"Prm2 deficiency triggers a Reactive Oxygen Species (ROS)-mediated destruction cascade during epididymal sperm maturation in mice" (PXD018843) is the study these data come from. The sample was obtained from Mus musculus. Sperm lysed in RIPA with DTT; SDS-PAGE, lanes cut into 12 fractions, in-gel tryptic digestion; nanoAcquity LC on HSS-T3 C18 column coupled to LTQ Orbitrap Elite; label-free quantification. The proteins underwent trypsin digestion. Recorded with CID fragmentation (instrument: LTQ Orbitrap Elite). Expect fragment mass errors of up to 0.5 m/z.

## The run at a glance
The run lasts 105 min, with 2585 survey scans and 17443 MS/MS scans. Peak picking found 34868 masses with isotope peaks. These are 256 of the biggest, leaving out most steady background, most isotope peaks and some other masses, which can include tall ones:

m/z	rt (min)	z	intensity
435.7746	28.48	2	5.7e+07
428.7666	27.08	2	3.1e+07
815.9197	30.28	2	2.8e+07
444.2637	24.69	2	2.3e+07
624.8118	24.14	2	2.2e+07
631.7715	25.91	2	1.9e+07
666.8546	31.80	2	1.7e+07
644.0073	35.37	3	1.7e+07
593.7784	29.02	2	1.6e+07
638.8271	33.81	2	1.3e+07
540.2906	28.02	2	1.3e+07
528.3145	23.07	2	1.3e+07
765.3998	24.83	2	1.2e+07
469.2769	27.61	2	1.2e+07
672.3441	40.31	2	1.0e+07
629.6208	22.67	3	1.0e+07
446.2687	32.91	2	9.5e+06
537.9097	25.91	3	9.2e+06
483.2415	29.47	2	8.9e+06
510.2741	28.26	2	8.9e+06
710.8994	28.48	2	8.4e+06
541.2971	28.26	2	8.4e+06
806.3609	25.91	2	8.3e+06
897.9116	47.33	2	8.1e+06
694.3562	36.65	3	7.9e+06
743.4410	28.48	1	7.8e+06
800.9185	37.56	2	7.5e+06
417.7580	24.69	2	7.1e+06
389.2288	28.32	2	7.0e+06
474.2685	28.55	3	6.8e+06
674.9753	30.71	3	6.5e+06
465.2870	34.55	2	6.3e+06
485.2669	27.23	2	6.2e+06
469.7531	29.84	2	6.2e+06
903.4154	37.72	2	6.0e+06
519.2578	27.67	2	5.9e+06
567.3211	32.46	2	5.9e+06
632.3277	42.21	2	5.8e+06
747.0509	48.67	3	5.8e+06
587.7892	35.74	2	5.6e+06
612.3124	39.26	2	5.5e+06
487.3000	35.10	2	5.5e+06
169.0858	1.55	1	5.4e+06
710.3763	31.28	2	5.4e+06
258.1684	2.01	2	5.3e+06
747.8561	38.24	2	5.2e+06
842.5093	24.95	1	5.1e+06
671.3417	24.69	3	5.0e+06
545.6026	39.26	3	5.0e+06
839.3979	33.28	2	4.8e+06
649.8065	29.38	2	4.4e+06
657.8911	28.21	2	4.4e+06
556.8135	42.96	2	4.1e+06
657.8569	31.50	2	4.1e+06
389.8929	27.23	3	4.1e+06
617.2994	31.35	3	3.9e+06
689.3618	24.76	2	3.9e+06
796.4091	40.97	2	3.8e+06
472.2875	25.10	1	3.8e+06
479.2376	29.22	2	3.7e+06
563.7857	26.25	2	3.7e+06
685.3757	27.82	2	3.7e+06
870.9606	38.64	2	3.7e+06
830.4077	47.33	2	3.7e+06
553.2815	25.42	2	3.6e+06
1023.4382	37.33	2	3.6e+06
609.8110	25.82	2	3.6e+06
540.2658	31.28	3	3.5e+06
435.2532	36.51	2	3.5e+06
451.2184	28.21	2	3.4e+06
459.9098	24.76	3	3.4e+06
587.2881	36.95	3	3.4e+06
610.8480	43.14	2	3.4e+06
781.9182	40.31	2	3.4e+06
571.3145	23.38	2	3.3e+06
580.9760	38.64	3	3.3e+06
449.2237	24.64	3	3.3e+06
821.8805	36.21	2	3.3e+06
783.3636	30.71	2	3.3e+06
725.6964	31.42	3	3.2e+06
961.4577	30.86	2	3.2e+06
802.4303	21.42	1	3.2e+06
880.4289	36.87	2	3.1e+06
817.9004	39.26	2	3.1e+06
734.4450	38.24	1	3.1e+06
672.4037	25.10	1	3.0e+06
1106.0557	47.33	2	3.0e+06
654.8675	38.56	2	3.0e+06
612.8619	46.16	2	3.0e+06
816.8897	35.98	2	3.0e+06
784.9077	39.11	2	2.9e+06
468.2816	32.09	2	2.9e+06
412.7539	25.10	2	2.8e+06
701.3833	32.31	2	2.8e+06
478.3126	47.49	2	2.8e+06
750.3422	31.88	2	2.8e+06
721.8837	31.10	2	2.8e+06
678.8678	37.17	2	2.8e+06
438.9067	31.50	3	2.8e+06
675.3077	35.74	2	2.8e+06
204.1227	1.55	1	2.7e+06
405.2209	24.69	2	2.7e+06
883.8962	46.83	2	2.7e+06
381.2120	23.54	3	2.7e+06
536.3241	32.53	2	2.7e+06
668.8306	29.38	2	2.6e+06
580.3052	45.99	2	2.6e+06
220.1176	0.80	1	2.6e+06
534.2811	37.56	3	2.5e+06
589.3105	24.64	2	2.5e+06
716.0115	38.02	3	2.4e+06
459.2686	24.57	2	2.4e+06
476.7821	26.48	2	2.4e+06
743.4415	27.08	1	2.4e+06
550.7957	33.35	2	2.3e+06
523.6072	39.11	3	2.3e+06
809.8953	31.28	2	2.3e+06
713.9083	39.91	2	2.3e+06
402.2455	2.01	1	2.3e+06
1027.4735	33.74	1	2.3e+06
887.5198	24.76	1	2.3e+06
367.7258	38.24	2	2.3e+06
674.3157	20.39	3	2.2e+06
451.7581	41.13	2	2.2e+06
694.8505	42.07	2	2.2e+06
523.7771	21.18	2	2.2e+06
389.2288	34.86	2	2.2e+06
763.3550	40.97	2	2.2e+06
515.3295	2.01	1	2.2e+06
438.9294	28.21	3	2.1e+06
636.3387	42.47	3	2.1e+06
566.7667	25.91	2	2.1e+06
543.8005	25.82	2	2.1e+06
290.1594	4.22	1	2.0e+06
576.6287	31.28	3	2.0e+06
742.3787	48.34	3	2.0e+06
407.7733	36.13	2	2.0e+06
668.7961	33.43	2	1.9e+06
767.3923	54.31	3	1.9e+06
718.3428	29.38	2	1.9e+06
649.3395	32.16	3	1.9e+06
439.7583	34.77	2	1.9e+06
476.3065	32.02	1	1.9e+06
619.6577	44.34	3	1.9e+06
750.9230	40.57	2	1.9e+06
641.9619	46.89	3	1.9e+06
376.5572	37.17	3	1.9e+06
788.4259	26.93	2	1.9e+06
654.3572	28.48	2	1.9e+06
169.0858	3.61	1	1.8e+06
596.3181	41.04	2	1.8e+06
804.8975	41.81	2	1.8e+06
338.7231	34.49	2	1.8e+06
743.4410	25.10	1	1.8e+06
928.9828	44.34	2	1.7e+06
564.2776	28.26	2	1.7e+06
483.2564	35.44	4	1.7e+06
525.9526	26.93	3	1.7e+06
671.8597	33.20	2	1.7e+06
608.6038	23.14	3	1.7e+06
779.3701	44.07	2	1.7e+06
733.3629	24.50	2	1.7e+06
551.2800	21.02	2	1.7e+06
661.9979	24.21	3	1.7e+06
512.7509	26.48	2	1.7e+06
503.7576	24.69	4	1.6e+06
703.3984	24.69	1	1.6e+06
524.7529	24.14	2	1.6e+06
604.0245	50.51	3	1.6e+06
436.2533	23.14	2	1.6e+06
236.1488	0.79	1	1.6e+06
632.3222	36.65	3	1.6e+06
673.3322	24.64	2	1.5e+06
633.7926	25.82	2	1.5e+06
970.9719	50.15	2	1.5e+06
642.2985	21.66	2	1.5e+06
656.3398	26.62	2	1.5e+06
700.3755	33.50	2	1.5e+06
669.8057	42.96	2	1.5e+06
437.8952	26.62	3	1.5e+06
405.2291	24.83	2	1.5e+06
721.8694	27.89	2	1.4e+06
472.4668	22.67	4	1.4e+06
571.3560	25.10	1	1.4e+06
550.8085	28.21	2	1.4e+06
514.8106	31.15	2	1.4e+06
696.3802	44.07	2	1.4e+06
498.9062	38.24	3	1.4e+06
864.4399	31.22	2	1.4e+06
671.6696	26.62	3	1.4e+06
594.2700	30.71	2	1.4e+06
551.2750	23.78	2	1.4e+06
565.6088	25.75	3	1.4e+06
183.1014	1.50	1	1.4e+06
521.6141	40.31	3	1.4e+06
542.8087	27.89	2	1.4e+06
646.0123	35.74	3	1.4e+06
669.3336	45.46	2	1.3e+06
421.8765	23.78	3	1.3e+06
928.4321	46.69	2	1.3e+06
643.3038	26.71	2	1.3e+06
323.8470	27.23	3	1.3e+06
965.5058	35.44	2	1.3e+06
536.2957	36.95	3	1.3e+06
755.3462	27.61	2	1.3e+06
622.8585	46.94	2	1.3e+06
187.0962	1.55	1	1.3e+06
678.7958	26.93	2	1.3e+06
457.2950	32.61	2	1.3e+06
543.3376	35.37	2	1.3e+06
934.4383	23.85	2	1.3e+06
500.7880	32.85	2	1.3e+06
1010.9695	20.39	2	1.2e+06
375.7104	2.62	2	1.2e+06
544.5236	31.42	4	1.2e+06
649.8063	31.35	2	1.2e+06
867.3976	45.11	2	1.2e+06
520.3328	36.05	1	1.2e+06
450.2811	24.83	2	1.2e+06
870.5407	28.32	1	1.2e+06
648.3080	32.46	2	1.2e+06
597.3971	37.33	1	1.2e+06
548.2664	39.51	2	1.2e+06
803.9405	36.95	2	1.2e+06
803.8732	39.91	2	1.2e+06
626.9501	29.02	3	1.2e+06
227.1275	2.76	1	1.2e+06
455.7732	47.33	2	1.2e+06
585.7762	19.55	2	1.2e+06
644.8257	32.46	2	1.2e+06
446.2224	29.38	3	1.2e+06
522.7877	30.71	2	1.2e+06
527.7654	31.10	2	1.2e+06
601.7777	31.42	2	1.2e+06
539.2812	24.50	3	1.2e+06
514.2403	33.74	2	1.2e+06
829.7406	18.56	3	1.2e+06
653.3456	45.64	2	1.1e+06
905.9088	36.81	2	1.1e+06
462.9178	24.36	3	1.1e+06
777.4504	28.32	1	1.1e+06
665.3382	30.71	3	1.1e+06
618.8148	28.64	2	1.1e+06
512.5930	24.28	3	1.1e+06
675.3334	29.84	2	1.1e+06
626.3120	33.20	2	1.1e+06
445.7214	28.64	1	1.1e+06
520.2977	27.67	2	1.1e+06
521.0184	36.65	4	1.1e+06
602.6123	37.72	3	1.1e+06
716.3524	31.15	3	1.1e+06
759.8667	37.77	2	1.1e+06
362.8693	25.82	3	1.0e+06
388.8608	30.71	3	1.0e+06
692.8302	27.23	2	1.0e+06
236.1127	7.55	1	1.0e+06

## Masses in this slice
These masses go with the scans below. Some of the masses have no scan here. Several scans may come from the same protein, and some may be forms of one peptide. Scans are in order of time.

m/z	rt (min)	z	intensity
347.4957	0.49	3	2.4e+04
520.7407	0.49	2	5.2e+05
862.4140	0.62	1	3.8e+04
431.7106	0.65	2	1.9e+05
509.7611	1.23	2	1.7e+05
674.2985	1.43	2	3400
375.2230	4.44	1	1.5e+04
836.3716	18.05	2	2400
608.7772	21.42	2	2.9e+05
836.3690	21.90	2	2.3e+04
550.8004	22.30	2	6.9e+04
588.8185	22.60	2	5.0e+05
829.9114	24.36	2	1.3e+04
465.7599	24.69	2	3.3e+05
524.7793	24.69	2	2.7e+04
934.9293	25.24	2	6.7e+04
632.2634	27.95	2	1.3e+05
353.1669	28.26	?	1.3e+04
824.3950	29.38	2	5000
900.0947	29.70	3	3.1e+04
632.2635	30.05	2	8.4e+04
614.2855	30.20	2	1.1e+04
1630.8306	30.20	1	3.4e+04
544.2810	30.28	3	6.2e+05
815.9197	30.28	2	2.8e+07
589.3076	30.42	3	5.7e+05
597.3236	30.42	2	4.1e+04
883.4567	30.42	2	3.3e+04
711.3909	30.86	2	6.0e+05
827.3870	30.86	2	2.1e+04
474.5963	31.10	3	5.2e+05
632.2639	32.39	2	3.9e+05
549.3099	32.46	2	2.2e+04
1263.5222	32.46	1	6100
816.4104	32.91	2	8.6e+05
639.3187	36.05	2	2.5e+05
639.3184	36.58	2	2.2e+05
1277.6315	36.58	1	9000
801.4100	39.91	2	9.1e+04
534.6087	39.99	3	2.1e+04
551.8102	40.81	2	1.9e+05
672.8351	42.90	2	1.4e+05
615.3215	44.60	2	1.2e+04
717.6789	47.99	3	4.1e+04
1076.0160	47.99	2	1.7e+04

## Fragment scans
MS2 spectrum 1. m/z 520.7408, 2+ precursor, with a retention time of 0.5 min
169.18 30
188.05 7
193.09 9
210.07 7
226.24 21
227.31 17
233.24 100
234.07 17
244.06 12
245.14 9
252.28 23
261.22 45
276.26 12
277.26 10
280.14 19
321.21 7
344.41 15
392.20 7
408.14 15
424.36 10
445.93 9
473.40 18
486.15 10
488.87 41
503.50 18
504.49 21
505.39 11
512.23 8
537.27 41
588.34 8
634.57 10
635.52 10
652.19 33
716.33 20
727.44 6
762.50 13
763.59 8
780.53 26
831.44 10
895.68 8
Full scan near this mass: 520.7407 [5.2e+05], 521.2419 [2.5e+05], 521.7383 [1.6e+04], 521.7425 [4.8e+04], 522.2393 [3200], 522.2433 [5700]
Proposed sequence: M[+15.9949]LKDEM[+15.9949]NK
Reliability: 99%
Fragment assignments: [(233.24, "a2"), (261.22, "y2 or b2"), (537.27, "y4"), (652.19, "y5"), (780.53, "y6 or b6"), (504.49, "b4"), (408.14, "y3"), (762.50, "b6-H2O or y6-H2O")]

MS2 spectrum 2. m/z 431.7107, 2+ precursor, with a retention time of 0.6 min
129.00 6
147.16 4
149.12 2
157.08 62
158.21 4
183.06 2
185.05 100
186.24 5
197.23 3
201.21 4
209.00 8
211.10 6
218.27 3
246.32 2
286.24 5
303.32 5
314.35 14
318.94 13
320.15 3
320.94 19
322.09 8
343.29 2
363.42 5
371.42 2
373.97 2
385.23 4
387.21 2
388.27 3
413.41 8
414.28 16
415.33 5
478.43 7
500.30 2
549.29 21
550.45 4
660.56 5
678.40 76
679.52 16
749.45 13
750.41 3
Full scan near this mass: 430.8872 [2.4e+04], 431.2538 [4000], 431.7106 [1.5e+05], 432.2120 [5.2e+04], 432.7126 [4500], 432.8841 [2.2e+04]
Proposed sequence: LAEADSEK
Reliability: 99%
Fragment assignments: [(185.05, "b2"), (678.40, "y6"), (157.08, "a2"), (549.29, "y5"), (679.52, "y6 M+1"), (314.35, "b3"), (749.45, "y7"), (478.43, "y4"), (286.24, "a3"), (363.42, "y3"), (550.45, "y5 M+1"), (385.23, "b4"), (147.16, "y1"), (750.41, "y7 M+1"), (500.30, "b5")]

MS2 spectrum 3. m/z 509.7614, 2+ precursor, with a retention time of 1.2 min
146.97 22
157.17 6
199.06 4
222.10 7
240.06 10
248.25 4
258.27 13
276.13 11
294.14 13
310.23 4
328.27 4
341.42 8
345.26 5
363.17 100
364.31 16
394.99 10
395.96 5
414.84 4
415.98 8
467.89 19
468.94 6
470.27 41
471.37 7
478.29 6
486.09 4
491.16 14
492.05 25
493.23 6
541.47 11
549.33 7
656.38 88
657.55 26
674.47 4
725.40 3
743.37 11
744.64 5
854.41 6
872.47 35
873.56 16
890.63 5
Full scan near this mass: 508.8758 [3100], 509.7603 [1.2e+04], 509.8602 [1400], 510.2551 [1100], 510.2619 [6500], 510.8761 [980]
Relative to scan 2, this peptide measures about 156.10 Da heavier. Recurring here: scan 2's y3, y4 and y5. Shifted by that mass: scan 2's b2 to 341.42 (b3 here), b3 to 470.27 (b4 here), b4 to 541.47 (b5 here), b5 to 656.38 (b6 here).
Proposed sequence: RLAEADSEK
Reliability: 99%
Fragment assignments: [(363.17, "y3"), (656.38, "b6"), (470.27, "b4"), (872.47, "b8"), (657.55, "b6 M+1"), (364.31, "y3 M+1"), (873.56, "b8 M+1"), (258.27, "y2-H2O"), (743.37, "b7"), (541.47, "b5"), (276.13, "y2"), (341.42, "b3"), (549.33, "y5"), (471.37, "b4 M+1"), (478.29, "y4"), (854.41, "b8-H2O"), (345.26, "y3-H2O"), (725.40, "b7-H2O")]

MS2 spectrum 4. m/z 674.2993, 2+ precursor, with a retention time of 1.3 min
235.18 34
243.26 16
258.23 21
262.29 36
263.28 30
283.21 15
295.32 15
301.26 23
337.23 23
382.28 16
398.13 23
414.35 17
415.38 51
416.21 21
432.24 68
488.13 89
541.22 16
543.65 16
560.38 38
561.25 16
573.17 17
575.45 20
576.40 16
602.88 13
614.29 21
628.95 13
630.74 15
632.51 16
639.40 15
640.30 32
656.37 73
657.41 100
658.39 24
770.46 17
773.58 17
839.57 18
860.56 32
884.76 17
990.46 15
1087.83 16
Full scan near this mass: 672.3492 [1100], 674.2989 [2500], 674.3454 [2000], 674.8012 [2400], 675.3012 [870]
Proposed sequence: unassigned

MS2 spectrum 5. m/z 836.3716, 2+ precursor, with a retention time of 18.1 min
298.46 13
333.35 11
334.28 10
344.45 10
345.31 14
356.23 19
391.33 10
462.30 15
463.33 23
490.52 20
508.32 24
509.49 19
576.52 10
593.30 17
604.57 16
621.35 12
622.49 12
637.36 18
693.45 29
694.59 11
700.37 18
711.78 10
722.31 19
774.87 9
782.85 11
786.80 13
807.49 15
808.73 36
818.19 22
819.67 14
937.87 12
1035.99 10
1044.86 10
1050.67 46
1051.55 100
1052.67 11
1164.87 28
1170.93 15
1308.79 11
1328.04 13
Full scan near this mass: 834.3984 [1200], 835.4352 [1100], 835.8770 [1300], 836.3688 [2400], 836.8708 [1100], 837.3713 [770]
Proposed sequence: TENYINEN[+0.9840]TETQSK
Reliability: 45%
Lower-ranked matches: TENYIN[+0.9840]ENTETQSK 25%; TENYINENTETQ[+0.9840]SK 20%
Fragment assignments for the first candidate: [(1051.55, "y9"), (693.45, "y6"), (508.32, "b4"), (463.33, "y4"), (593.30, "a5"), (345.31, "b3 or y3-NH3"), (621.35, "b5"), (1052.67, "y9 M+1"), (694.59, "y6 M+1")]

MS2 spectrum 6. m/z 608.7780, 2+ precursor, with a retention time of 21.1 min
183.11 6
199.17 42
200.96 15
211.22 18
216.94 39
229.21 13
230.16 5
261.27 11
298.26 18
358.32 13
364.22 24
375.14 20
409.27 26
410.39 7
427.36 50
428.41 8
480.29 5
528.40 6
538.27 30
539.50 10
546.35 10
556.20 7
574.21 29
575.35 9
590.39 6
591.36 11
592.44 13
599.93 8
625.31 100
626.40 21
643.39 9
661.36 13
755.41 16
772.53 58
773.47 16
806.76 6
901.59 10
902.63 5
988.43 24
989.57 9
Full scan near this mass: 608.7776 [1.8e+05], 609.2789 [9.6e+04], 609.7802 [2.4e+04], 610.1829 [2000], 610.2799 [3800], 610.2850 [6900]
Proposed sequence: EVSEFSYNNK
Reliability: 99%
Fragment assignments: [(625.31, "y5"), (772.53, "y6"), (427.36, "b4-H2O"), (538.27, "y4"), (574.21, "b5-H2O"), (988.43, "y8"), (626.40, "y5 M+1"), (375.14, "y3"), (298.26, "b3-H2O"), (211.22, "b2-H2O"), (755.41, "y6-NH3"), (773.47, "y6 M+1"), (661.36, "b6-H2O"), (358.32, "y3-NH3"), (592.44, "b5"), (229.21, "b2"), (261.27, "y2"), (901.59, "y7"), (575.35, "b5-H2O M+1"), (989.57, "y8 M+1"), (428.41, "b4-H2O M+1"), (599.93, "prec-H2O 2+"), (902.63, "y7 M+1")]

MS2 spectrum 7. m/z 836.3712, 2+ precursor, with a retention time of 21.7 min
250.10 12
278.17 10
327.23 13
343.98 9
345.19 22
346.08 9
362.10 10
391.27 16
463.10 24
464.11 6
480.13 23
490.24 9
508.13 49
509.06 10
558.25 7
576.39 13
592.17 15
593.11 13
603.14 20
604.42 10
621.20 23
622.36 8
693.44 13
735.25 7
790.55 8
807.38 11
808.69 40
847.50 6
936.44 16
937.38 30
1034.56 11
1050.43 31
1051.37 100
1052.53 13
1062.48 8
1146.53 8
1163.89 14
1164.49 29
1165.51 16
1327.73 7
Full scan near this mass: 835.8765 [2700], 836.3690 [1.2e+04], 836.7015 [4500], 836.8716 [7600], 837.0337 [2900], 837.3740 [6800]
Proposed sequence: TENYINEN[+0.9840]TETQSK
Reliability: 60%
Lower-ranked matches: TENYIN[+0.9840]ENTETQSK 30%
Fragment assignments for the first candidate: [(1051.37, "y9"), (508.13, "b4"), (808.69, "y7"), (937.38, "y8"), (1164.49, "y10"), (463.10, "y4"), (480.13, "a4"), (621.20, "b5"), (345.19, "b3 or y3-NH3"), (603.14, "b5-H2O"), (1165.51, "y10 M+1"), (592.17, "y5"), (327.23, "b3-H2O"), (1052.53, "y9 M+1"), (693.44, "y6"), (362.10, "y3"), (509.06, "b4 M+1"), (490.24, "b4-H2O"), (622.36, "b5 M+1"), (1062.48, "b9-H2O"), (1146.53, "y10-H2O"), (790.55, "y7-H2O"), (735.25, "b6"), (1327.73, "y11"), (464.11, "y4 M+1"), (847.50, "b7-NH3")]

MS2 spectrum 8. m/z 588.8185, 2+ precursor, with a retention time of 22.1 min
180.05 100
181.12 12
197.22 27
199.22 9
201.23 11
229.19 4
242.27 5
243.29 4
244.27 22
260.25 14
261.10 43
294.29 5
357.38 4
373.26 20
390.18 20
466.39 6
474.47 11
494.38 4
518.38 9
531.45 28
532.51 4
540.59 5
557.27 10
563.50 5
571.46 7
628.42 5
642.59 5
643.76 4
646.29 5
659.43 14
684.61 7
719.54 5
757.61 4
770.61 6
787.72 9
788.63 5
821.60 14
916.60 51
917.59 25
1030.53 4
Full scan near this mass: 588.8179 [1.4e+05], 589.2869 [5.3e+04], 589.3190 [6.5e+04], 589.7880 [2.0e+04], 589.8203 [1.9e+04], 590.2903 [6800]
Proposed sequence: LM[+15.9949]EQQGTLLK
Reliability: 99%
Fragment assignments: [(916.60, "y8"), (261.10, "b2"), (531.45, "y5"), (373.26, "y3"), (390.18, "b3"), (659.43, "y6"), (260.25, "y2"), (474.47, "y4"), (518.38, "b4"), (787.72, "y7"), (770.61, "y7-NH3"), (646.29, "b5"), (628.42, "b5-H2O"), (642.59, "y6-NH3"), (242.27, "y2-H2O"), (788.63, "y7 M+1"), (1030.53, "b9")]

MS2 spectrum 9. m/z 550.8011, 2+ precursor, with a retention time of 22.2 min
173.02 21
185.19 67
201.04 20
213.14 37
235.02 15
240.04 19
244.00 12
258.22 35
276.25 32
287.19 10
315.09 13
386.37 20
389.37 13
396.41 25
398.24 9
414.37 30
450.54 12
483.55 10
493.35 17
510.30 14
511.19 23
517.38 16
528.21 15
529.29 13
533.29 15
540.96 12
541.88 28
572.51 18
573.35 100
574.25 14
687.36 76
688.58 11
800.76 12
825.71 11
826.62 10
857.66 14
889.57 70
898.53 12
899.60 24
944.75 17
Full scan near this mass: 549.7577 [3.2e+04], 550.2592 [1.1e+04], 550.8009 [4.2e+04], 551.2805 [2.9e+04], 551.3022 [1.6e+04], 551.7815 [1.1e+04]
Proposed sequence: VGSGLNPSIQ[+0.9840]K
Reliability: 95%
Fragment assignments: [(573.35, "y5"), (687.36, "y6"), (258.22, "y2-H2O"), (276.25, "y2"), (414.37, "b5"), (541.88, "prec-H2O 2+"), (396.41, "b5-H2O"), (511.19, "b6-NH3"), (944.75, "y9"), (528.21, "b6"), (857.66, "y8"), (574.25, "y5 M+1"), (510.30, "b6-H2O"), (389.37, "y3"), (800.76, "y7"), (244.00, "b3"), (825.71, "b9"), (287.19, "y5 2+")]

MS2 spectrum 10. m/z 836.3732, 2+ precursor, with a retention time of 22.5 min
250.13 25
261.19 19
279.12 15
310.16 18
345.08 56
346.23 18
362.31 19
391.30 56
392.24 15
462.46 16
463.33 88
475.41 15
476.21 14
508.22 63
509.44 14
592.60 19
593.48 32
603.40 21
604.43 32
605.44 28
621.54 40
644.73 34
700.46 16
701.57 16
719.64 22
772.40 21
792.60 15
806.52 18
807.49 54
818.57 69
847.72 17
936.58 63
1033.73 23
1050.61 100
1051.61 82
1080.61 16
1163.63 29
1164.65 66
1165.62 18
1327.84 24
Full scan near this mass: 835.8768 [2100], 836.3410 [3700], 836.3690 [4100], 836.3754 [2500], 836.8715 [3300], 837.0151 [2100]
Proposed sequence: TENYIN[+0.9840]ENTETQSK
Reliability: 95%
Fragment assignments: [(463.33, "y4"), (1164.65, "y10"), (508.22, "b4"), (936.58, "y8"), (345.08, "b3"), (807.49, "y7"), (621.54, "b5"), (604.43, "b5-NH3"), (593.48, "a5"), (1327.84, "y11"), (603.40, "b5-H2O"), (362.31, "y3"), (592.60, "y5"), (1165.62, "y10 M+1"), (1080.61, "b9")]

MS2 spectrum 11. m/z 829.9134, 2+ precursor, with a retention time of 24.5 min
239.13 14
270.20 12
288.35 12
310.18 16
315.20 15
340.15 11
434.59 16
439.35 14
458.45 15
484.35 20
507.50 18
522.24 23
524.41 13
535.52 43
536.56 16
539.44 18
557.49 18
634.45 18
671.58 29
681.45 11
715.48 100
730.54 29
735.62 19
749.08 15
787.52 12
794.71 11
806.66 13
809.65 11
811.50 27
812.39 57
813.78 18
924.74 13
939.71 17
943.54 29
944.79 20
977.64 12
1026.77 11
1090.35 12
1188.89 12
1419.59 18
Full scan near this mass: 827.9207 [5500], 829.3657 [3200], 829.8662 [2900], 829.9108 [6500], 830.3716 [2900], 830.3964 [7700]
Proposed sequence: ANAAGALM[+15.9949]HATVTTEGK
Reliability: 99%
Fragment assignments: [(535.52, "y5"), (943.54, "y9"), (735.62, "y7"), (634.45, "y6"), (536.56, "y5 M+1"), (310.18, "b4-H2O"), (434.59, "y4"), (239.13, "b3-H2O"), (439.35, "b6-NH3"), (924.74, "b10"), (806.66, "y8"), (794.71, "y16 2+")]

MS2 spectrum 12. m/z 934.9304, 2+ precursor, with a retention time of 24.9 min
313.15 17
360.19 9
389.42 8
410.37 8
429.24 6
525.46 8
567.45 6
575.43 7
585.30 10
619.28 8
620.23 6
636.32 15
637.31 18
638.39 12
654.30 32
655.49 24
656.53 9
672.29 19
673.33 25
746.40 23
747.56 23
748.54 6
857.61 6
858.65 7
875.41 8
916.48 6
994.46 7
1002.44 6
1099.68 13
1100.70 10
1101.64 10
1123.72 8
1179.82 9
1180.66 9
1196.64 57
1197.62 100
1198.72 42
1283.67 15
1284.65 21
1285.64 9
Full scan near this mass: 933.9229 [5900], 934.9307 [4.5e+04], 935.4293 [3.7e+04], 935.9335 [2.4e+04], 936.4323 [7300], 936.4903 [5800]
Proposed sequence: GSQSPQSPPGAQ[+0.9840]GNWNQK
Reliability: 75%
Lower-ranked matches: GSQSPQSPPGAQGN[+0.9840]WNQK 20%
Fragment assignments for the first candidate: [(1197.62, "y11"), (1198.72, "y11 M+1"), (654.30, "b7-H2O"), (746.40, "y6"), (1284.65, "y12"), (672.29, "b7"), (585.30, "b6"), (360.19, "b4"), (1180.66, "b13"), (1285.64, "y12 M+1"), (389.42, "y3"), (875.41, "y7"), (1123.72, "b12"), (994.46, "b11"), (575.43, "y4"), (429.24, "a5"), (567.45, "b6-H2O")]

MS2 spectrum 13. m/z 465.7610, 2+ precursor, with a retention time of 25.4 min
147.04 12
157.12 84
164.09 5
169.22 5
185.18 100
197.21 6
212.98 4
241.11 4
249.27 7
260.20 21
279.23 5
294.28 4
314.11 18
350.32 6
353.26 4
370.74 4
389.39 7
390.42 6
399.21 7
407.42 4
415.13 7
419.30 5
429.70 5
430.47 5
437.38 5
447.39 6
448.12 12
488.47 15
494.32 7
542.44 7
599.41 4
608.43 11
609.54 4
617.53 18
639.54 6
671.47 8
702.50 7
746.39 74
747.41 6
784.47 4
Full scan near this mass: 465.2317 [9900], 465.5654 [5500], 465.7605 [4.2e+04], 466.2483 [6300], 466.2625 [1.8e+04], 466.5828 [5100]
Proposed sequence: ALEEVEIK
Reliability: 99%
Fragment assignments: [(185.18, "b2"), (157.12, "a2"), (746.39, "y6"), (260.20, "y2"), (617.53, "y5"), (314.11, "b3"), (488.47, "y4"), (147.04, "y1"), (671.47, "b6"), (389.39, "y3"), (542.44, "b5"), (747.41, "y6 M+1"), (784.47, "b7"), (599.41, "y5-H2O")]

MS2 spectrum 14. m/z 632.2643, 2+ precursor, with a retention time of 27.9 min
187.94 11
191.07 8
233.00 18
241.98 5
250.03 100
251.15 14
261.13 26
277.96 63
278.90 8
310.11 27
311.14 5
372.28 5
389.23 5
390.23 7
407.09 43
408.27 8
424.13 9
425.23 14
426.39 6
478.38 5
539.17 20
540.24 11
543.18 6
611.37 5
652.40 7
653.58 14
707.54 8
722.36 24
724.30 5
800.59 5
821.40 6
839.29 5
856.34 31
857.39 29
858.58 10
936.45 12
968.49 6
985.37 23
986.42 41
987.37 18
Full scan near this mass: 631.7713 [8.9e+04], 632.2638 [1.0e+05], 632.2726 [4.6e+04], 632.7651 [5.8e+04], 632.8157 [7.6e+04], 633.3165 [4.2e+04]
Proposed sequence: NYEGM[+15.9949]IDN[+0.9840]YK
Reliability: 95%
Fragment assignments: [(250.03, "a2"), (277.96, "b2"), (407.09, "b3"), (986.42, "y8"), (857.39, "y7"), (310.11, "y2"), (261.13, "b2-NH3"), (987.37, "y8 M+1"), (425.23, "y3"), (936.45, "b8-H2O"), (540.24, "y4"), (858.58, "y7 M+1"), (390.23, "b3-NH3"), (821.40, "b7-H2O"), (968.49, "y8-H2O"), (426.39, "y3 M+1"), (724.30, "b6"), (389.23, "b3-H2O"), (611.37, "b5"), (839.29, "b7")]

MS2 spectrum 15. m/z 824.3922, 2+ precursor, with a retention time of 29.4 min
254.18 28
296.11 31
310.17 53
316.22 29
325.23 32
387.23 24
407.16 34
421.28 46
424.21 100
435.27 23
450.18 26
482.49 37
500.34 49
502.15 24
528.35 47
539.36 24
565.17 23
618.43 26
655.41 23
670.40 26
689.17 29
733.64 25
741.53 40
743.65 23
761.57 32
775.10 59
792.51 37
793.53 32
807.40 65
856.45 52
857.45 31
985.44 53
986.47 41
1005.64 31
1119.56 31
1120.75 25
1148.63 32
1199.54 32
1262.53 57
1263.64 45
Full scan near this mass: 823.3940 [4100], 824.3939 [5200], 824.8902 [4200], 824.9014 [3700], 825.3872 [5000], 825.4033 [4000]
Proposed sequence: ASVKNYEGM[+15.9949]IDNYK
Reliability: 99%
Fragment assignments: [(424.21, "y3"), (1262.53, "y10"), (985.44, "y8"), (310.17, "y2"), (856.45, "y7"), (500.34, "b5"), (1263.64, "y10 M+1"), (986.47, "y8 M+1"), (792.51, "b7"), (1148.63, "y9"), (857.45, "y7 M+1"), (539.36, "y4")]

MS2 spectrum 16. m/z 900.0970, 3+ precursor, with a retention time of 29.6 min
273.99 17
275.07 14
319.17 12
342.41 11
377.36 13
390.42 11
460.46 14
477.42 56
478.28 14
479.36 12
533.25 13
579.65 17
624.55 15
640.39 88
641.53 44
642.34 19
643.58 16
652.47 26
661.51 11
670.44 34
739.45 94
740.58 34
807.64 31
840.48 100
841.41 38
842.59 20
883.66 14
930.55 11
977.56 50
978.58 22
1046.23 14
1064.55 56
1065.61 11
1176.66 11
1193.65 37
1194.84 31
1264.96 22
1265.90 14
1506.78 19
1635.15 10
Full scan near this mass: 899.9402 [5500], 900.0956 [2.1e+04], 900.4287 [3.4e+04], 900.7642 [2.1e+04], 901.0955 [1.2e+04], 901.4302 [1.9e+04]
Proposed sequence: GNFLTHHETGVAGANQSHTVYSQSR
Reliability: 99%
Fragment assignments: [(840.48, "y7"), (739.45, "y6"), (640.39, "y5"), (477.42, "y4"), (1064.55, "y9"), (977.56, "y8"), (641.53, "y5 M+1"), (841.41, "y7 M+1"), (1193.65, "b11"), (670.44, "b6"), (740.58, "y6 M+1"), (1194.84, "b11 M+1"), (652.47, "b13-H2O 2+ or b6-H2O"), (978.58, "y8 M+1"), (1506.78, "b15"), (478.28, "y4 M+1"), (533.25, "b5 or y9 2+"), (319.17, "b3"), (661.51, "b13 2+"), (1065.61, "y9 M+1"), (390.42, "y3"), (1176.66, "b11-NH3")]

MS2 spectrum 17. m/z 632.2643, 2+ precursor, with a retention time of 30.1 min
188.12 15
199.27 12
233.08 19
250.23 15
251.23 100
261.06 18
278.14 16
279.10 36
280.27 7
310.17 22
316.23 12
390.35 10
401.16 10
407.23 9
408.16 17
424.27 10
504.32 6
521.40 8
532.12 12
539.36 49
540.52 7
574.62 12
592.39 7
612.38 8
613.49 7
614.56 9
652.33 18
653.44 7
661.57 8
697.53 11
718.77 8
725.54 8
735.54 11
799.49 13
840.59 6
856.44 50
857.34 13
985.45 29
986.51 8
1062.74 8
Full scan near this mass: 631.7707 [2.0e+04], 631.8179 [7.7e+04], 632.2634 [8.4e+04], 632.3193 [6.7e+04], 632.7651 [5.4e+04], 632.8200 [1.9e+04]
Relative to scan 15, the neutral mass is about 384.26 Da lighter. The peaks in common include that scan's y2, y3, y4, y7 and y8. Shifted by that mass: that scan's b7 to 408.16 (b3 here).
Proposed sequence: N[+0.9840]YEGM[+15.9949]IDNYK
Reliability: 98%
Fragment assignments: [(251.23, "a2"), (856.44, "y7"), (539.36, "y4"), (279.10, "b2"), (985.45, "y8"), (310.17, "y2"), (261.06, "b2-H2O"), (652.33, "y5"), (408.16, "b3"), (857.34, "y7 M+1"), (799.49, "y6"), (424.27, "y3"), (407.23, "y3-NH3"), (986.51, "y8 M+1"), (521.40, "y4-H2O"), (653.44, "y5 M+1"), (540.52, "y4 M+1")]

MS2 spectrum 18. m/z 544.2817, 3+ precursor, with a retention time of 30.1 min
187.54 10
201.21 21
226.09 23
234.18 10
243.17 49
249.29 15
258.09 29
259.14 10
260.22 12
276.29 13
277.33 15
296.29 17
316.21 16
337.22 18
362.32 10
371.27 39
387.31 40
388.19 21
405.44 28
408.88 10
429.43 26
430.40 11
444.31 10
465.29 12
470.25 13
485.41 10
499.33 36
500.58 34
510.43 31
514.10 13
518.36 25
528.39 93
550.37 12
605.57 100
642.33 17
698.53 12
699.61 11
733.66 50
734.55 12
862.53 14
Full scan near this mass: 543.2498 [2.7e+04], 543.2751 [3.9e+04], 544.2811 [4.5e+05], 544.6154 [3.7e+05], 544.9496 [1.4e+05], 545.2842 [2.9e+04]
Proposed sequence: VTDLVNQQQSLEEK
Reliability: 99%
Fragment assignments: [(605.57, "y5"), (528.39, "b5"), (733.66, "y6"), (510.43, "b5-H2O"), (405.44, "y3"), (429.43, "b4"), (518.36, "y4"), (201.21, "b2"), (642.33, "b6"), (316.21, "b3"), (514.10, "b9 2+"), (276.29, "y2"), (734.55, "y6 M+1")]

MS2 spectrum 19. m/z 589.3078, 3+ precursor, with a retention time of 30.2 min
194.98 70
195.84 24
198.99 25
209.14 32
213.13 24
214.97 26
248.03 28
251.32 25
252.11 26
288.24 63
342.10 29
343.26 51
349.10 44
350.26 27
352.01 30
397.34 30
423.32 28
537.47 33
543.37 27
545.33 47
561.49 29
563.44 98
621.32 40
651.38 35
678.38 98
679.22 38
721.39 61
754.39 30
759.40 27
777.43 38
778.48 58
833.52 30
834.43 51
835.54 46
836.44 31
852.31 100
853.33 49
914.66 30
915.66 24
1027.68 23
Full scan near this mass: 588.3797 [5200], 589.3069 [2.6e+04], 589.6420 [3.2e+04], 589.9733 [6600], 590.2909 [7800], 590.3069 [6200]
Proposed sequence: HGEVNTTLHVDTLTTK
Reliability: 99%
Fragment assignments: [(852.31, "b8"), (678.38, "y6"), (563.44, "y5"), (194.98, "b2"), (343.26, "y9 3+"), (853.33, "b8 M+1"), (349.10, "y3"), (679.22, "y6 M+1"), (777.43, "y7"), (914.66, "y8"), (248.03, "y2"), (423.32, "b4"), (759.40, "y7-H2O"), (1027.68, "y9")]

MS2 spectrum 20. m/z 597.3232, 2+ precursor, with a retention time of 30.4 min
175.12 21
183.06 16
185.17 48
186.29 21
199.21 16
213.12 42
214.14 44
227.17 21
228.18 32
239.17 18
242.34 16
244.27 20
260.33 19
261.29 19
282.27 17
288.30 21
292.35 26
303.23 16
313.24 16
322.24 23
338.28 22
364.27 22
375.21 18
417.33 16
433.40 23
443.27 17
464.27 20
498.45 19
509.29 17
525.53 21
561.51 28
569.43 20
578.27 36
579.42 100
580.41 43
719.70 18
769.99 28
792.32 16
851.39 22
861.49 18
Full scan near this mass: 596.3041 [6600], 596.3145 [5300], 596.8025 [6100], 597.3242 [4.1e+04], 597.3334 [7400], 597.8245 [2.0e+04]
Proposed sequence: not identified

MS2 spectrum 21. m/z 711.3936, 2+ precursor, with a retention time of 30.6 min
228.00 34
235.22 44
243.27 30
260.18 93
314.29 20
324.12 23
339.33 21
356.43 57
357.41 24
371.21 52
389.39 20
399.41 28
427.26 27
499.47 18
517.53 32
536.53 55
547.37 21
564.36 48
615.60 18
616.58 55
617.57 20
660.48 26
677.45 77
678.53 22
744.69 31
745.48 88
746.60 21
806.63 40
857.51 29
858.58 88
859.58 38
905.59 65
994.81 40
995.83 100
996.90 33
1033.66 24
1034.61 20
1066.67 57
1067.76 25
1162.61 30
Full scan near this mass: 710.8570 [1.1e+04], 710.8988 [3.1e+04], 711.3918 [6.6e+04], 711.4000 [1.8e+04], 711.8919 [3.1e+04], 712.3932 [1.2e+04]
Proposed sequence: LNQAHLEVQQ[+0.9840]LK
Reliability: 75%
Lower-ranked matches: LNQAHLEVQ[+0.9840]QLK 20%
Fragment assignments for the first candidate: [(260.18, "y2"), (745.48, "y6"), (858.58, "y7"), (677.45, "b6"), (905.59, "b8"), (1066.67, "y9"), (616.58, "y5"), (371.21, "y3-H2O"), (564.36, "b5"), (806.63, "b7"), (859.58, "y7 M+1"), (517.53, "b9 2+ or y4"), (243.27, "y2-NH3"), (1162.61, "b10"), (399.41, "a4"), (427.26, "b4"), (660.48, "b6-NH3"), (1067.76, "y9 M+1"), (1033.66, "b9"), (678.53, "b6 M+1"), (339.33, "b3-NH3 or b6 2+"), (746.60, "y6 M+1"), (547.37, "b5-NH3"), (617.57, "y5 M+1"), (389.39, "y3")]

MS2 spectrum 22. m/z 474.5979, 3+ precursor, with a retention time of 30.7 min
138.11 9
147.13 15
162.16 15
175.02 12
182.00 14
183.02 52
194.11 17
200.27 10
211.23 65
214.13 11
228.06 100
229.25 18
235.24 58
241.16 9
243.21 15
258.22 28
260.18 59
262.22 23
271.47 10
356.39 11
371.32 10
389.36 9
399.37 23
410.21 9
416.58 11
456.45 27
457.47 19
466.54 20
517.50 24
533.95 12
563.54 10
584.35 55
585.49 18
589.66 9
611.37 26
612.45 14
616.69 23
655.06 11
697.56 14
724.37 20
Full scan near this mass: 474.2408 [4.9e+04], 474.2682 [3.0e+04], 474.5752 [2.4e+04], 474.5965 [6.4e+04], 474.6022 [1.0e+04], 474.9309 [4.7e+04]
Proposed sequence: LNQAHLEVQQ[+0.9840]LK
Reliability: 85%
Lower-ranked matches: LNQAHLEVQ[+0.9840]QLK 15%
Fragment assignments for the first candidate: [(228.06, "b2"), (260.18, "y2"), (517.50, "b9 2+ or y4"), (147.13, "y1"), (243.21, "y2-NH3"), (533.95, "y9 2+"), (356.39, "b3 or y9 3+"), (655.06, "y11 2+"), (371.32, "y3-H2O"), (410.21, "b4-NH3"), (389.36, "y3")]

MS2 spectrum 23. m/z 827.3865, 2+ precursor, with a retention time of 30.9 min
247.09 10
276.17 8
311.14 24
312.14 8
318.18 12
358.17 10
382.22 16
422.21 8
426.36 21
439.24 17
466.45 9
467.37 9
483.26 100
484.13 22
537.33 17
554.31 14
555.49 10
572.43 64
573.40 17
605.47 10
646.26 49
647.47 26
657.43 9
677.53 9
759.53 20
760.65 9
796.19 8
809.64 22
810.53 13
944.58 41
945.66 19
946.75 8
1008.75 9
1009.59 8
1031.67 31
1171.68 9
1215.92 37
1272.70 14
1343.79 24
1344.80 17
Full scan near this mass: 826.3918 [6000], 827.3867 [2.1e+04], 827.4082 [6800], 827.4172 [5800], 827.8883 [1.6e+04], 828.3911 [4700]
Proposed sequence: YM[+15.9949]AGPSSGQIYGPGPR
Reliability: 99%
Fragment assignments: [(483.26, "y5"), (646.26, "y6"), (944.58, "y9"), (1215.92, "y12"), (1031.67, "y10"), (311.14, "b2"), (1343.79, "y14"), (484.13, "y5 M+1"), (426.36, "y4"), (759.53, "y7"), (945.66, "y9 M+1"), (1344.80, "y14 M+1"), (439.24, "b4"), (382.22, "b3"), (1272.70, "y13"), (1171.68, "b11"), (760.65, "y7 M+1"), (422.21, "b4-NH3")]

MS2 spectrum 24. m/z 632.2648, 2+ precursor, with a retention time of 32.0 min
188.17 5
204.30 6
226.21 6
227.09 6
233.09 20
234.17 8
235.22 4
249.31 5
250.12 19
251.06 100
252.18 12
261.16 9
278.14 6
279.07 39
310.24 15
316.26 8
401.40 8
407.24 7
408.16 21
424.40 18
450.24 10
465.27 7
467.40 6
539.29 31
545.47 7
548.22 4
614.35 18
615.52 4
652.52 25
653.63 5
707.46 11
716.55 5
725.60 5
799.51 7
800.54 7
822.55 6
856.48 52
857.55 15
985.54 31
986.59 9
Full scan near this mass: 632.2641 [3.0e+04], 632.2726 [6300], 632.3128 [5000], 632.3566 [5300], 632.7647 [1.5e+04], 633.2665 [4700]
Same precursor as scan 17, but 2 min later. Shared peaks include that scan's b3, y2, y3, y4, y5, y6, y7 and y8.
Proposed sequence: N[+0.9840]YEGM[+15.9949]IDNYK
Reliability: 95%
Fragment assignments: [(251.06, "a2"), (856.48, "y7"), (279.07, "b2"), (539.29, "y4"), (985.54, "y8"), (652.52, "y5"), (408.16, "b3"), (424.40, "y3"), (857.55, "y7 M+1"), (310.24, "y2"), (707.46, "b6-H2O"), (261.16, "b2-H2O"), (986.59, "y8 M+1"), (407.24, "y3-NH3"), (465.27, "b4"), (799.51, "y6"), (653.63, "y5 M+1")]

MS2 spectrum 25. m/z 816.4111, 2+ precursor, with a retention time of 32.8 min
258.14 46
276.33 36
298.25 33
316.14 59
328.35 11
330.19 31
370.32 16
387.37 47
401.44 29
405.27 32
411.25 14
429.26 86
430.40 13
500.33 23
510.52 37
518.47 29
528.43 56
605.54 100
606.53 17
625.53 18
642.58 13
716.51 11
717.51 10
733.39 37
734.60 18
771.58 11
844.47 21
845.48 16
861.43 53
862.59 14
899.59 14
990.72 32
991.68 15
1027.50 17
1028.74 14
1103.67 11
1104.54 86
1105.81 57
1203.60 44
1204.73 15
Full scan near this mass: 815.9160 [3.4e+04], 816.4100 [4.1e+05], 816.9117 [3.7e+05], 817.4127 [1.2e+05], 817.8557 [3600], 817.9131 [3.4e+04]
Against scan 18, the neutral mass is about 0.98 Da heavier. Shared peaks include that scan's b3, b4, b5, y2, y3, y4 and y6.
Proposed sequence: VTDLVNQ[+0.9840]QQSLEEK
Reliability: 75%
Lower-ranked matches: VTDLVNQQ[+0.9840]QSLEEK 15%; VTDLVN[+0.9840]QQQSLEEK 5%
Fragment assignments for the first candidate: [(1104.54, "y9"), (429.26, "b4"), (316.14, "b3"), (528.43, "b5"), (861.43, "y7"), (258.14, "y2-H2O"), (1203.60, "y10"), (733.39, "y6"), (276.33, "y2"), (298.25, "b3-H2O"), (405.27, "y3"), (518.47, "y4"), (500.33, "a5 or y4-H2O"), (844.47, "y7-NH3"), (1027.50, "b9"), (1204.73, "y10 M+1"), (411.25, "b4-H2O"), (862.59, "y7 M+1"), (899.59, "b8"), (430.40, "b4 M+1"), (716.51, "y12 2+")]

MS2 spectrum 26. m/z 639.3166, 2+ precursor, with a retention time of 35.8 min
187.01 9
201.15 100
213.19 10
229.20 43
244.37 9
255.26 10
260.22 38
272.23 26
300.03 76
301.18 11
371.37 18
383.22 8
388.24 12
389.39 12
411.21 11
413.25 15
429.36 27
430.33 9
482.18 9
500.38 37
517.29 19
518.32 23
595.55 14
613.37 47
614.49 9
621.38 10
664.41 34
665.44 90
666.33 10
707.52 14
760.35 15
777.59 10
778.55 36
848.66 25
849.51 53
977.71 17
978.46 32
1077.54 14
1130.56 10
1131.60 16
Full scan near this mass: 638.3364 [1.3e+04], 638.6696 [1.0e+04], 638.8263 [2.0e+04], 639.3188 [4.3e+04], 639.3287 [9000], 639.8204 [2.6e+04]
Proposed sequence: AEVEAIM[+15.9949]EQ[+0.9840]LK
Reliability: 95%
Fragment assignments: [(201.15, "b2"), (665.44, "y5"), (300.03, "b3"), (849.51, "y7"), (613.37, "b6"), (260.22, "y2"), (500.38, "b5"), (778.55, "y6"), (978.46, "y8"), (429.36, "b4"), (272.23, "a3"), (518.32, "y4"), (371.37, "y3-H2O"), (1131.60, "b10"), (760.35, "b7"), (1077.54, "y9"), (411.21, "b4-H2O"), (666.33, "y5 M+1"), (430.33, "b4 M+1"), (614.49, "b6 M+1"), (482.18, "b5-H2O")]

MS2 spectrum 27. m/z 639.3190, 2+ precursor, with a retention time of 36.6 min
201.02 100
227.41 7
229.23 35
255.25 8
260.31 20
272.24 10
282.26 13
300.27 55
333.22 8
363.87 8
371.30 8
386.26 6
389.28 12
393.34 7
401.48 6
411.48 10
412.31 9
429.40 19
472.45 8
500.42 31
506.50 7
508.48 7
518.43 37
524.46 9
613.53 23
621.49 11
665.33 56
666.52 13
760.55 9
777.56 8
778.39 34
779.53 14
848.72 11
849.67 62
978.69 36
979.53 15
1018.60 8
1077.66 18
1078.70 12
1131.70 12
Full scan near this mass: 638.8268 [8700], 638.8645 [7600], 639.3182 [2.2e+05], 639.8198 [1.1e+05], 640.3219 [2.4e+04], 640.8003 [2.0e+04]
Same precursor as scan 26. Shared peaks include scan 26's b10, y2, y4, y5, y6, y7, y8 and y9.
Proposed sequence: AEVEAIM[+15.9949]EQ[+0.9840]LK
Reliability: 99%
Fragment assignments: [(201.02, "b2"), (849.67, "y7"), (665.33, "y5"), (300.27, "b3"), (518.43, "y4"), (978.69, "y8"), (778.39, "y6"), (500.42, "b5"), (613.53, "b6"), (260.31, "y2"), (429.40, "b4"), (1077.66, "y9"), (979.53, "y8 M+1"), (779.53, "y6 M+1"), (666.52, "y5 M+1"), (282.26, "b3-H2O"), (389.28, "y3"), (1131.70, "b10"), (1078.70, "y9 M+1"), (272.24, "a3"), (411.48, "b4-H2O"), (760.55, "b7"), (371.30, "y3-H2O"), (472.45, "a5"), (333.22, "y5 2+"), (1018.60, "b9"), (401.48, "a4")]

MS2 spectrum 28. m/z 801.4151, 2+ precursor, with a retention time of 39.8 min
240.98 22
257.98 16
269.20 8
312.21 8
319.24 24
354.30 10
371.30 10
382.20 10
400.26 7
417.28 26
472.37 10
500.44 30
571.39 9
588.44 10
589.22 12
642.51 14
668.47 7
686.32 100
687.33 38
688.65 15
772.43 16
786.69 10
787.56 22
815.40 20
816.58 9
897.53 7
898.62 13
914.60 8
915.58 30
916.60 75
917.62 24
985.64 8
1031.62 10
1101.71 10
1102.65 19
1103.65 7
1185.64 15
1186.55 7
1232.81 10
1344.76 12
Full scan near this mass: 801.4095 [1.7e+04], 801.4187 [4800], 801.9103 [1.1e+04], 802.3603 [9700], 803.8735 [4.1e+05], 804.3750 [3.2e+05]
Proposed sequence: TRLEADEVAAQ[+0.9840]LER
Reliability: 98%
Fragment assignments: [(686.32, "b6"), (916.60, "y8"), (687.33, "b6 M+1"), (500.44, "b4"), (417.28, "y3"), (917.62, "y8 M+1"), (787.56, "y7"), (815.40, "b7"), (1102.65, "y10"), (688.65, "y6"), (1185.64, "b11"), (898.62, "y8-H2O"), (1344.76, "y12"), (371.30, "b3"), (472.37, "a4"), (1031.62, "y9"), (354.30, "b3-NH3"), (816.58, "b7 M+1"), (571.39, "b5"), (914.60, "b8"), (985.64, "b9"), (400.26, "y3-NH3"), (897.53, "b8-NH3"), (1186.55, "b11 M+1"), (668.47, "b6-H2O"), (1103.65, "y10 M+1")]

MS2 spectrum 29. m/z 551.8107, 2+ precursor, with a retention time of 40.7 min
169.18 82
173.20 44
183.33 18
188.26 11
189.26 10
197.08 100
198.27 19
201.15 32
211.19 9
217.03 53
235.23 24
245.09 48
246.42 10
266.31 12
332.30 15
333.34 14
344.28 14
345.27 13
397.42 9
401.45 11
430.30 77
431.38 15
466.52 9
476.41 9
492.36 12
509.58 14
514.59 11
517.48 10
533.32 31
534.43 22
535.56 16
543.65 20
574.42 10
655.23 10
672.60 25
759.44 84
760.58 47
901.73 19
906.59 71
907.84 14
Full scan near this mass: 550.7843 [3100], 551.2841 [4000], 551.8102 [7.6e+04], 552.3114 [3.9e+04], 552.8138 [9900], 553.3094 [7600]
Proposed sequence: VPFSELPSVK
Reliability: 99%
Fragment assignments: [(197.08, "b2"), (759.44, "y7"), (169.18, "a2"), (430.30, "y4"), (906.59, "y8"), (760.58, "y7 M+1"), (672.60, "y6"), (344.28, "b3"), (246.42, "y2")]

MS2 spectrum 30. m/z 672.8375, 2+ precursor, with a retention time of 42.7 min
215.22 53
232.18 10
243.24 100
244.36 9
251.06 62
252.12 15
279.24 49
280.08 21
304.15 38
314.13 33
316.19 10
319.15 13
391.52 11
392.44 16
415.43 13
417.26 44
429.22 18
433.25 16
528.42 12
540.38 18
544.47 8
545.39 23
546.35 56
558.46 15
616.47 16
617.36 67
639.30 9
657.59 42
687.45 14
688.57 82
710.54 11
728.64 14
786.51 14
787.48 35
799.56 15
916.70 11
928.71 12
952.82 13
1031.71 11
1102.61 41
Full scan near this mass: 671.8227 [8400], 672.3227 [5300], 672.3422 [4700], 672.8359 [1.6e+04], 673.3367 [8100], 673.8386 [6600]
Against scan 28, the neutral mass is about 257.16 Da lighter. Shared peaks include that scan's y3, y6, y7 and y10. Moved by the same mass: that scan's b4 to 243.24 (b2 here), b5 to 314.13 (b3 here), b6 to 429.22 (b4 here).
Proposed sequence: LEADEVAAQ[+0.9840]LER
Reliability: 99%
Fragment assignments: [(243.24, "b2"), (688.57, "y6"), (617.36, "y5"), (546.35, "y4"), (215.22, "a2"), (417.26, "y3"), (1102.61, "y10"), (304.15, "y2"), (787.48, "y7"), (314.13, "b3"), (540.38, "b5-H2O"), (429.22, "b4"), (616.47, "y11 2+"), (799.56, "b8"), (528.42, "y4-H2O"), (639.30, "b6-H2O")]

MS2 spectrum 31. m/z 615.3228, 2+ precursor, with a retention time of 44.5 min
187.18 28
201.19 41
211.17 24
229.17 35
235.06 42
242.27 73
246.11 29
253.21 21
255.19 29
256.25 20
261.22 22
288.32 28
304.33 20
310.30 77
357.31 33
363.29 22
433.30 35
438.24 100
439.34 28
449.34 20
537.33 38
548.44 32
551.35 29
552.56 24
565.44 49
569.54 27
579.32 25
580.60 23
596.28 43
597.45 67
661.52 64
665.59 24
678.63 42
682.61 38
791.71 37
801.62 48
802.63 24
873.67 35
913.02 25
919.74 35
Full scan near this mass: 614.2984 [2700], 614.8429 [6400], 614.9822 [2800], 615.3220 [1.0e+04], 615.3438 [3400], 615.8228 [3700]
Proposed sequence: DIQVLLDEER
Reliability: 99%
Fragment assignments: [(661.52, "y5"), (201.19, "a2"), (682.61, "b6"), (433.30, "y3"), (229.17, "b2"), (873.67, "y7"), (357.31, "b3"), (548.44, "y4"), (569.54, "b5"), (211.17, "b2-H2O"), (665.59, "b6-NH3"), (304.33, "y2")]

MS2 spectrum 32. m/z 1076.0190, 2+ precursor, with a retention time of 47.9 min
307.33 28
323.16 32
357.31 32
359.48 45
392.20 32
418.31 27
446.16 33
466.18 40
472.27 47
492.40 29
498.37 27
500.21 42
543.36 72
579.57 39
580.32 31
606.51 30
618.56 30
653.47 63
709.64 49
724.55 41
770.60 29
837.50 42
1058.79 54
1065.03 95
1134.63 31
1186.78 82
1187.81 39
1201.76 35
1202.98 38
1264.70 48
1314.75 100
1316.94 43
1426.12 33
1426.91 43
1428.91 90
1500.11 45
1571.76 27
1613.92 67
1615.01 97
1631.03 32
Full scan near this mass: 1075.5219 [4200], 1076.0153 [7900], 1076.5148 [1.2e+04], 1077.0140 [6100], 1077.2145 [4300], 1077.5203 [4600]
Proposed sequence: SEEYAEQLHVQLADKDLY
Reliability: 99%
Fragment assignments: [(1314.75, "b11 or y11"), (1186.78, "b10"), (1613.92, "b14"), (653.47, "y5"), (837.50, "b7 or y7"), (724.55, "y6"), (1187.81, "b10 M+1"), (1201.76, "y10"), (580.32, "b5"), (492.40, "b4-NH3")]

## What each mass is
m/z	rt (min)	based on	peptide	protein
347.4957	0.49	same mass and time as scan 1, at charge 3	M[+15.9949]LKDEM[+15.9949]NK	Odf2
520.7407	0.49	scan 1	M[+15.9949]LKDEM[+15.9949]NK	Odf2
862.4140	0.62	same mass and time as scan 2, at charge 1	LAEADSEK	Odf2
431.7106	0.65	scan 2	LAEADSEK	Odf2
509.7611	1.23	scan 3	RLAEADSEK	Odf2
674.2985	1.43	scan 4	unlabelled	-
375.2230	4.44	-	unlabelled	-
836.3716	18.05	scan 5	TENYINEN[+0.9840]TETQSK (site uncertain)	Lrrc37
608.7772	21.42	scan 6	EVSEFSYNNK	Lrrc37
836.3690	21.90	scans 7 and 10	TENYIN[+0.9840]ENTETQSK	Lrrc37
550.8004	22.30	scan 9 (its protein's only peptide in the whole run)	VGSGLNPSIQ[+0.9840]K	Ppp1cc (or a close relative) (rests on one peptide)
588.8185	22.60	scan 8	LM[+15.9949]EQQGTLLK	Odf2
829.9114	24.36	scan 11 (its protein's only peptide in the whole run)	ANAAGALM[+15.9949]HATVTTEGK	Rsph14 (rests on one peptide)
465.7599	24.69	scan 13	ALEEVEIK	Uncharacterized protein C10orf62 homolog (Q80Y39)
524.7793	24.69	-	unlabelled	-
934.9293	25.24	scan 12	GSQSPQSPPGAQ[+0.9840]GNWNQK (site uncertain)	Smcp
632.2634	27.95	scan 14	NYEGM[+15.9949]IDN[+0.9840]YK	Odf2
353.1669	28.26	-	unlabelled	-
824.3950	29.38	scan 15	ASVKNYEGM[+15.9949]IDNYK	Odf2
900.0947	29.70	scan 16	GNFLTHHETGVAGANQSHTVYSQSR	Uncharacterized protein C10orf62 homolog (Q80Y39)
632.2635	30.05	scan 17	N[+0.9840]YEGM[+15.9949]IDNYK	Odf2
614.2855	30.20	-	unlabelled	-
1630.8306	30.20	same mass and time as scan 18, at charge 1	VTDLVNQQQSLEEK	Odf2
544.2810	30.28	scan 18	VTDLVNQQQSLEEK	Odf2
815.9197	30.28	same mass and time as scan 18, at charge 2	VTDLVNQQQSLEEK	Odf2
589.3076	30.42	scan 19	HGEVNTTLHVDTLTTK	Uncharacterized protein C10orf62 homolog (Q80Y39)
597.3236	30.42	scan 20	unlabelled	-
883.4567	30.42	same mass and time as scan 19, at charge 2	HGEVNTTLHVDTLTTK	Uncharacterized protein C10orf62 homolog (Q80Y39)
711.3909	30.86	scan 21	LNQAHLEVQQ[+0.9840]LK (site uncertain)	Odf2
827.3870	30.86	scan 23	YM[+15.9949]AGPSSGQIYGPGPR	Lpp
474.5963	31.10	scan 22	LNQAHLEVQQ[+0.9840]LK (site uncertain)	Odf2
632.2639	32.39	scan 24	N[+0.9840]YEGM[+15.9949]IDNYK	Odf2
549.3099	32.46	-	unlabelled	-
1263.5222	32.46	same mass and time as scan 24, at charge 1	N[+0.9840]YEGM[+15.9949]IDNYK	Odf2
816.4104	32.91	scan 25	VTDLVNQ[+0.9840]QQSLEEK (site uncertain)	Odf2
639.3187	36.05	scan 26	AEVEAIM[+15.9949]EQ[+0.9840]LK	Odf2
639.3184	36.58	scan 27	AEVEAIM[+15.9949]EQ[+0.9840]LK	Odf2
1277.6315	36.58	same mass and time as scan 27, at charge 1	AEVEAIM[+15.9949]EQ[+0.9840]LK	Odf2
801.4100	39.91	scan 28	TRLEADEVAAQ[+0.9840]LER	Odf2
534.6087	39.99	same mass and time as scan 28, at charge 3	TRLEADEVAAQ[+0.9840]LER	Odf2
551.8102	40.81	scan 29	VPFSELPSVK	Cpa5
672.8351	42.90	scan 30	LEADEVAAQ[+0.9840]LER	Odf2
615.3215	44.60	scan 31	DIQVLLDEER	Cpa5
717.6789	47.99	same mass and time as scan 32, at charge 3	SEEYAEQLHVQLADKDLY	Odf2
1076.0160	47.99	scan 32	SEEYAEQLHVQLADKDLY	Odf2

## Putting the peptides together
- Scans 1, 2, 3, 8, 14, 15, 17, 18, 21, 22, 24, 25, 26, 27, 28, 30 and 32: 12 peptides of Outer dense fiber protein 2 (Odf2, A3KGV1). These scans cover residues 286-304, 379-389, 416-433, 469-482, 522-547, 553-566 and 573-580 of its 830 residues.
- Scans 5, 6, 7 and 10: 2 peptides of Leucine rich repeat containing 37 (Lrrc37, A2A9H6). These scans cover residues 3504-3517 and 3529-3538 of its 3643 residues.
- Scans 13, 16 and 19: 3 peptides of Uncharacterized protein C10orf62 homolog (Q80Y39). These scans cover residues 60-75, 164-171 and 174-198 of its 304 residues.
- Scans 29 and 31: 2 peptides of Carboxypeptidase A5 (Cpa5, Q8R4H4). These scans cover residues 84-93 and 109-118 of its 436 residues.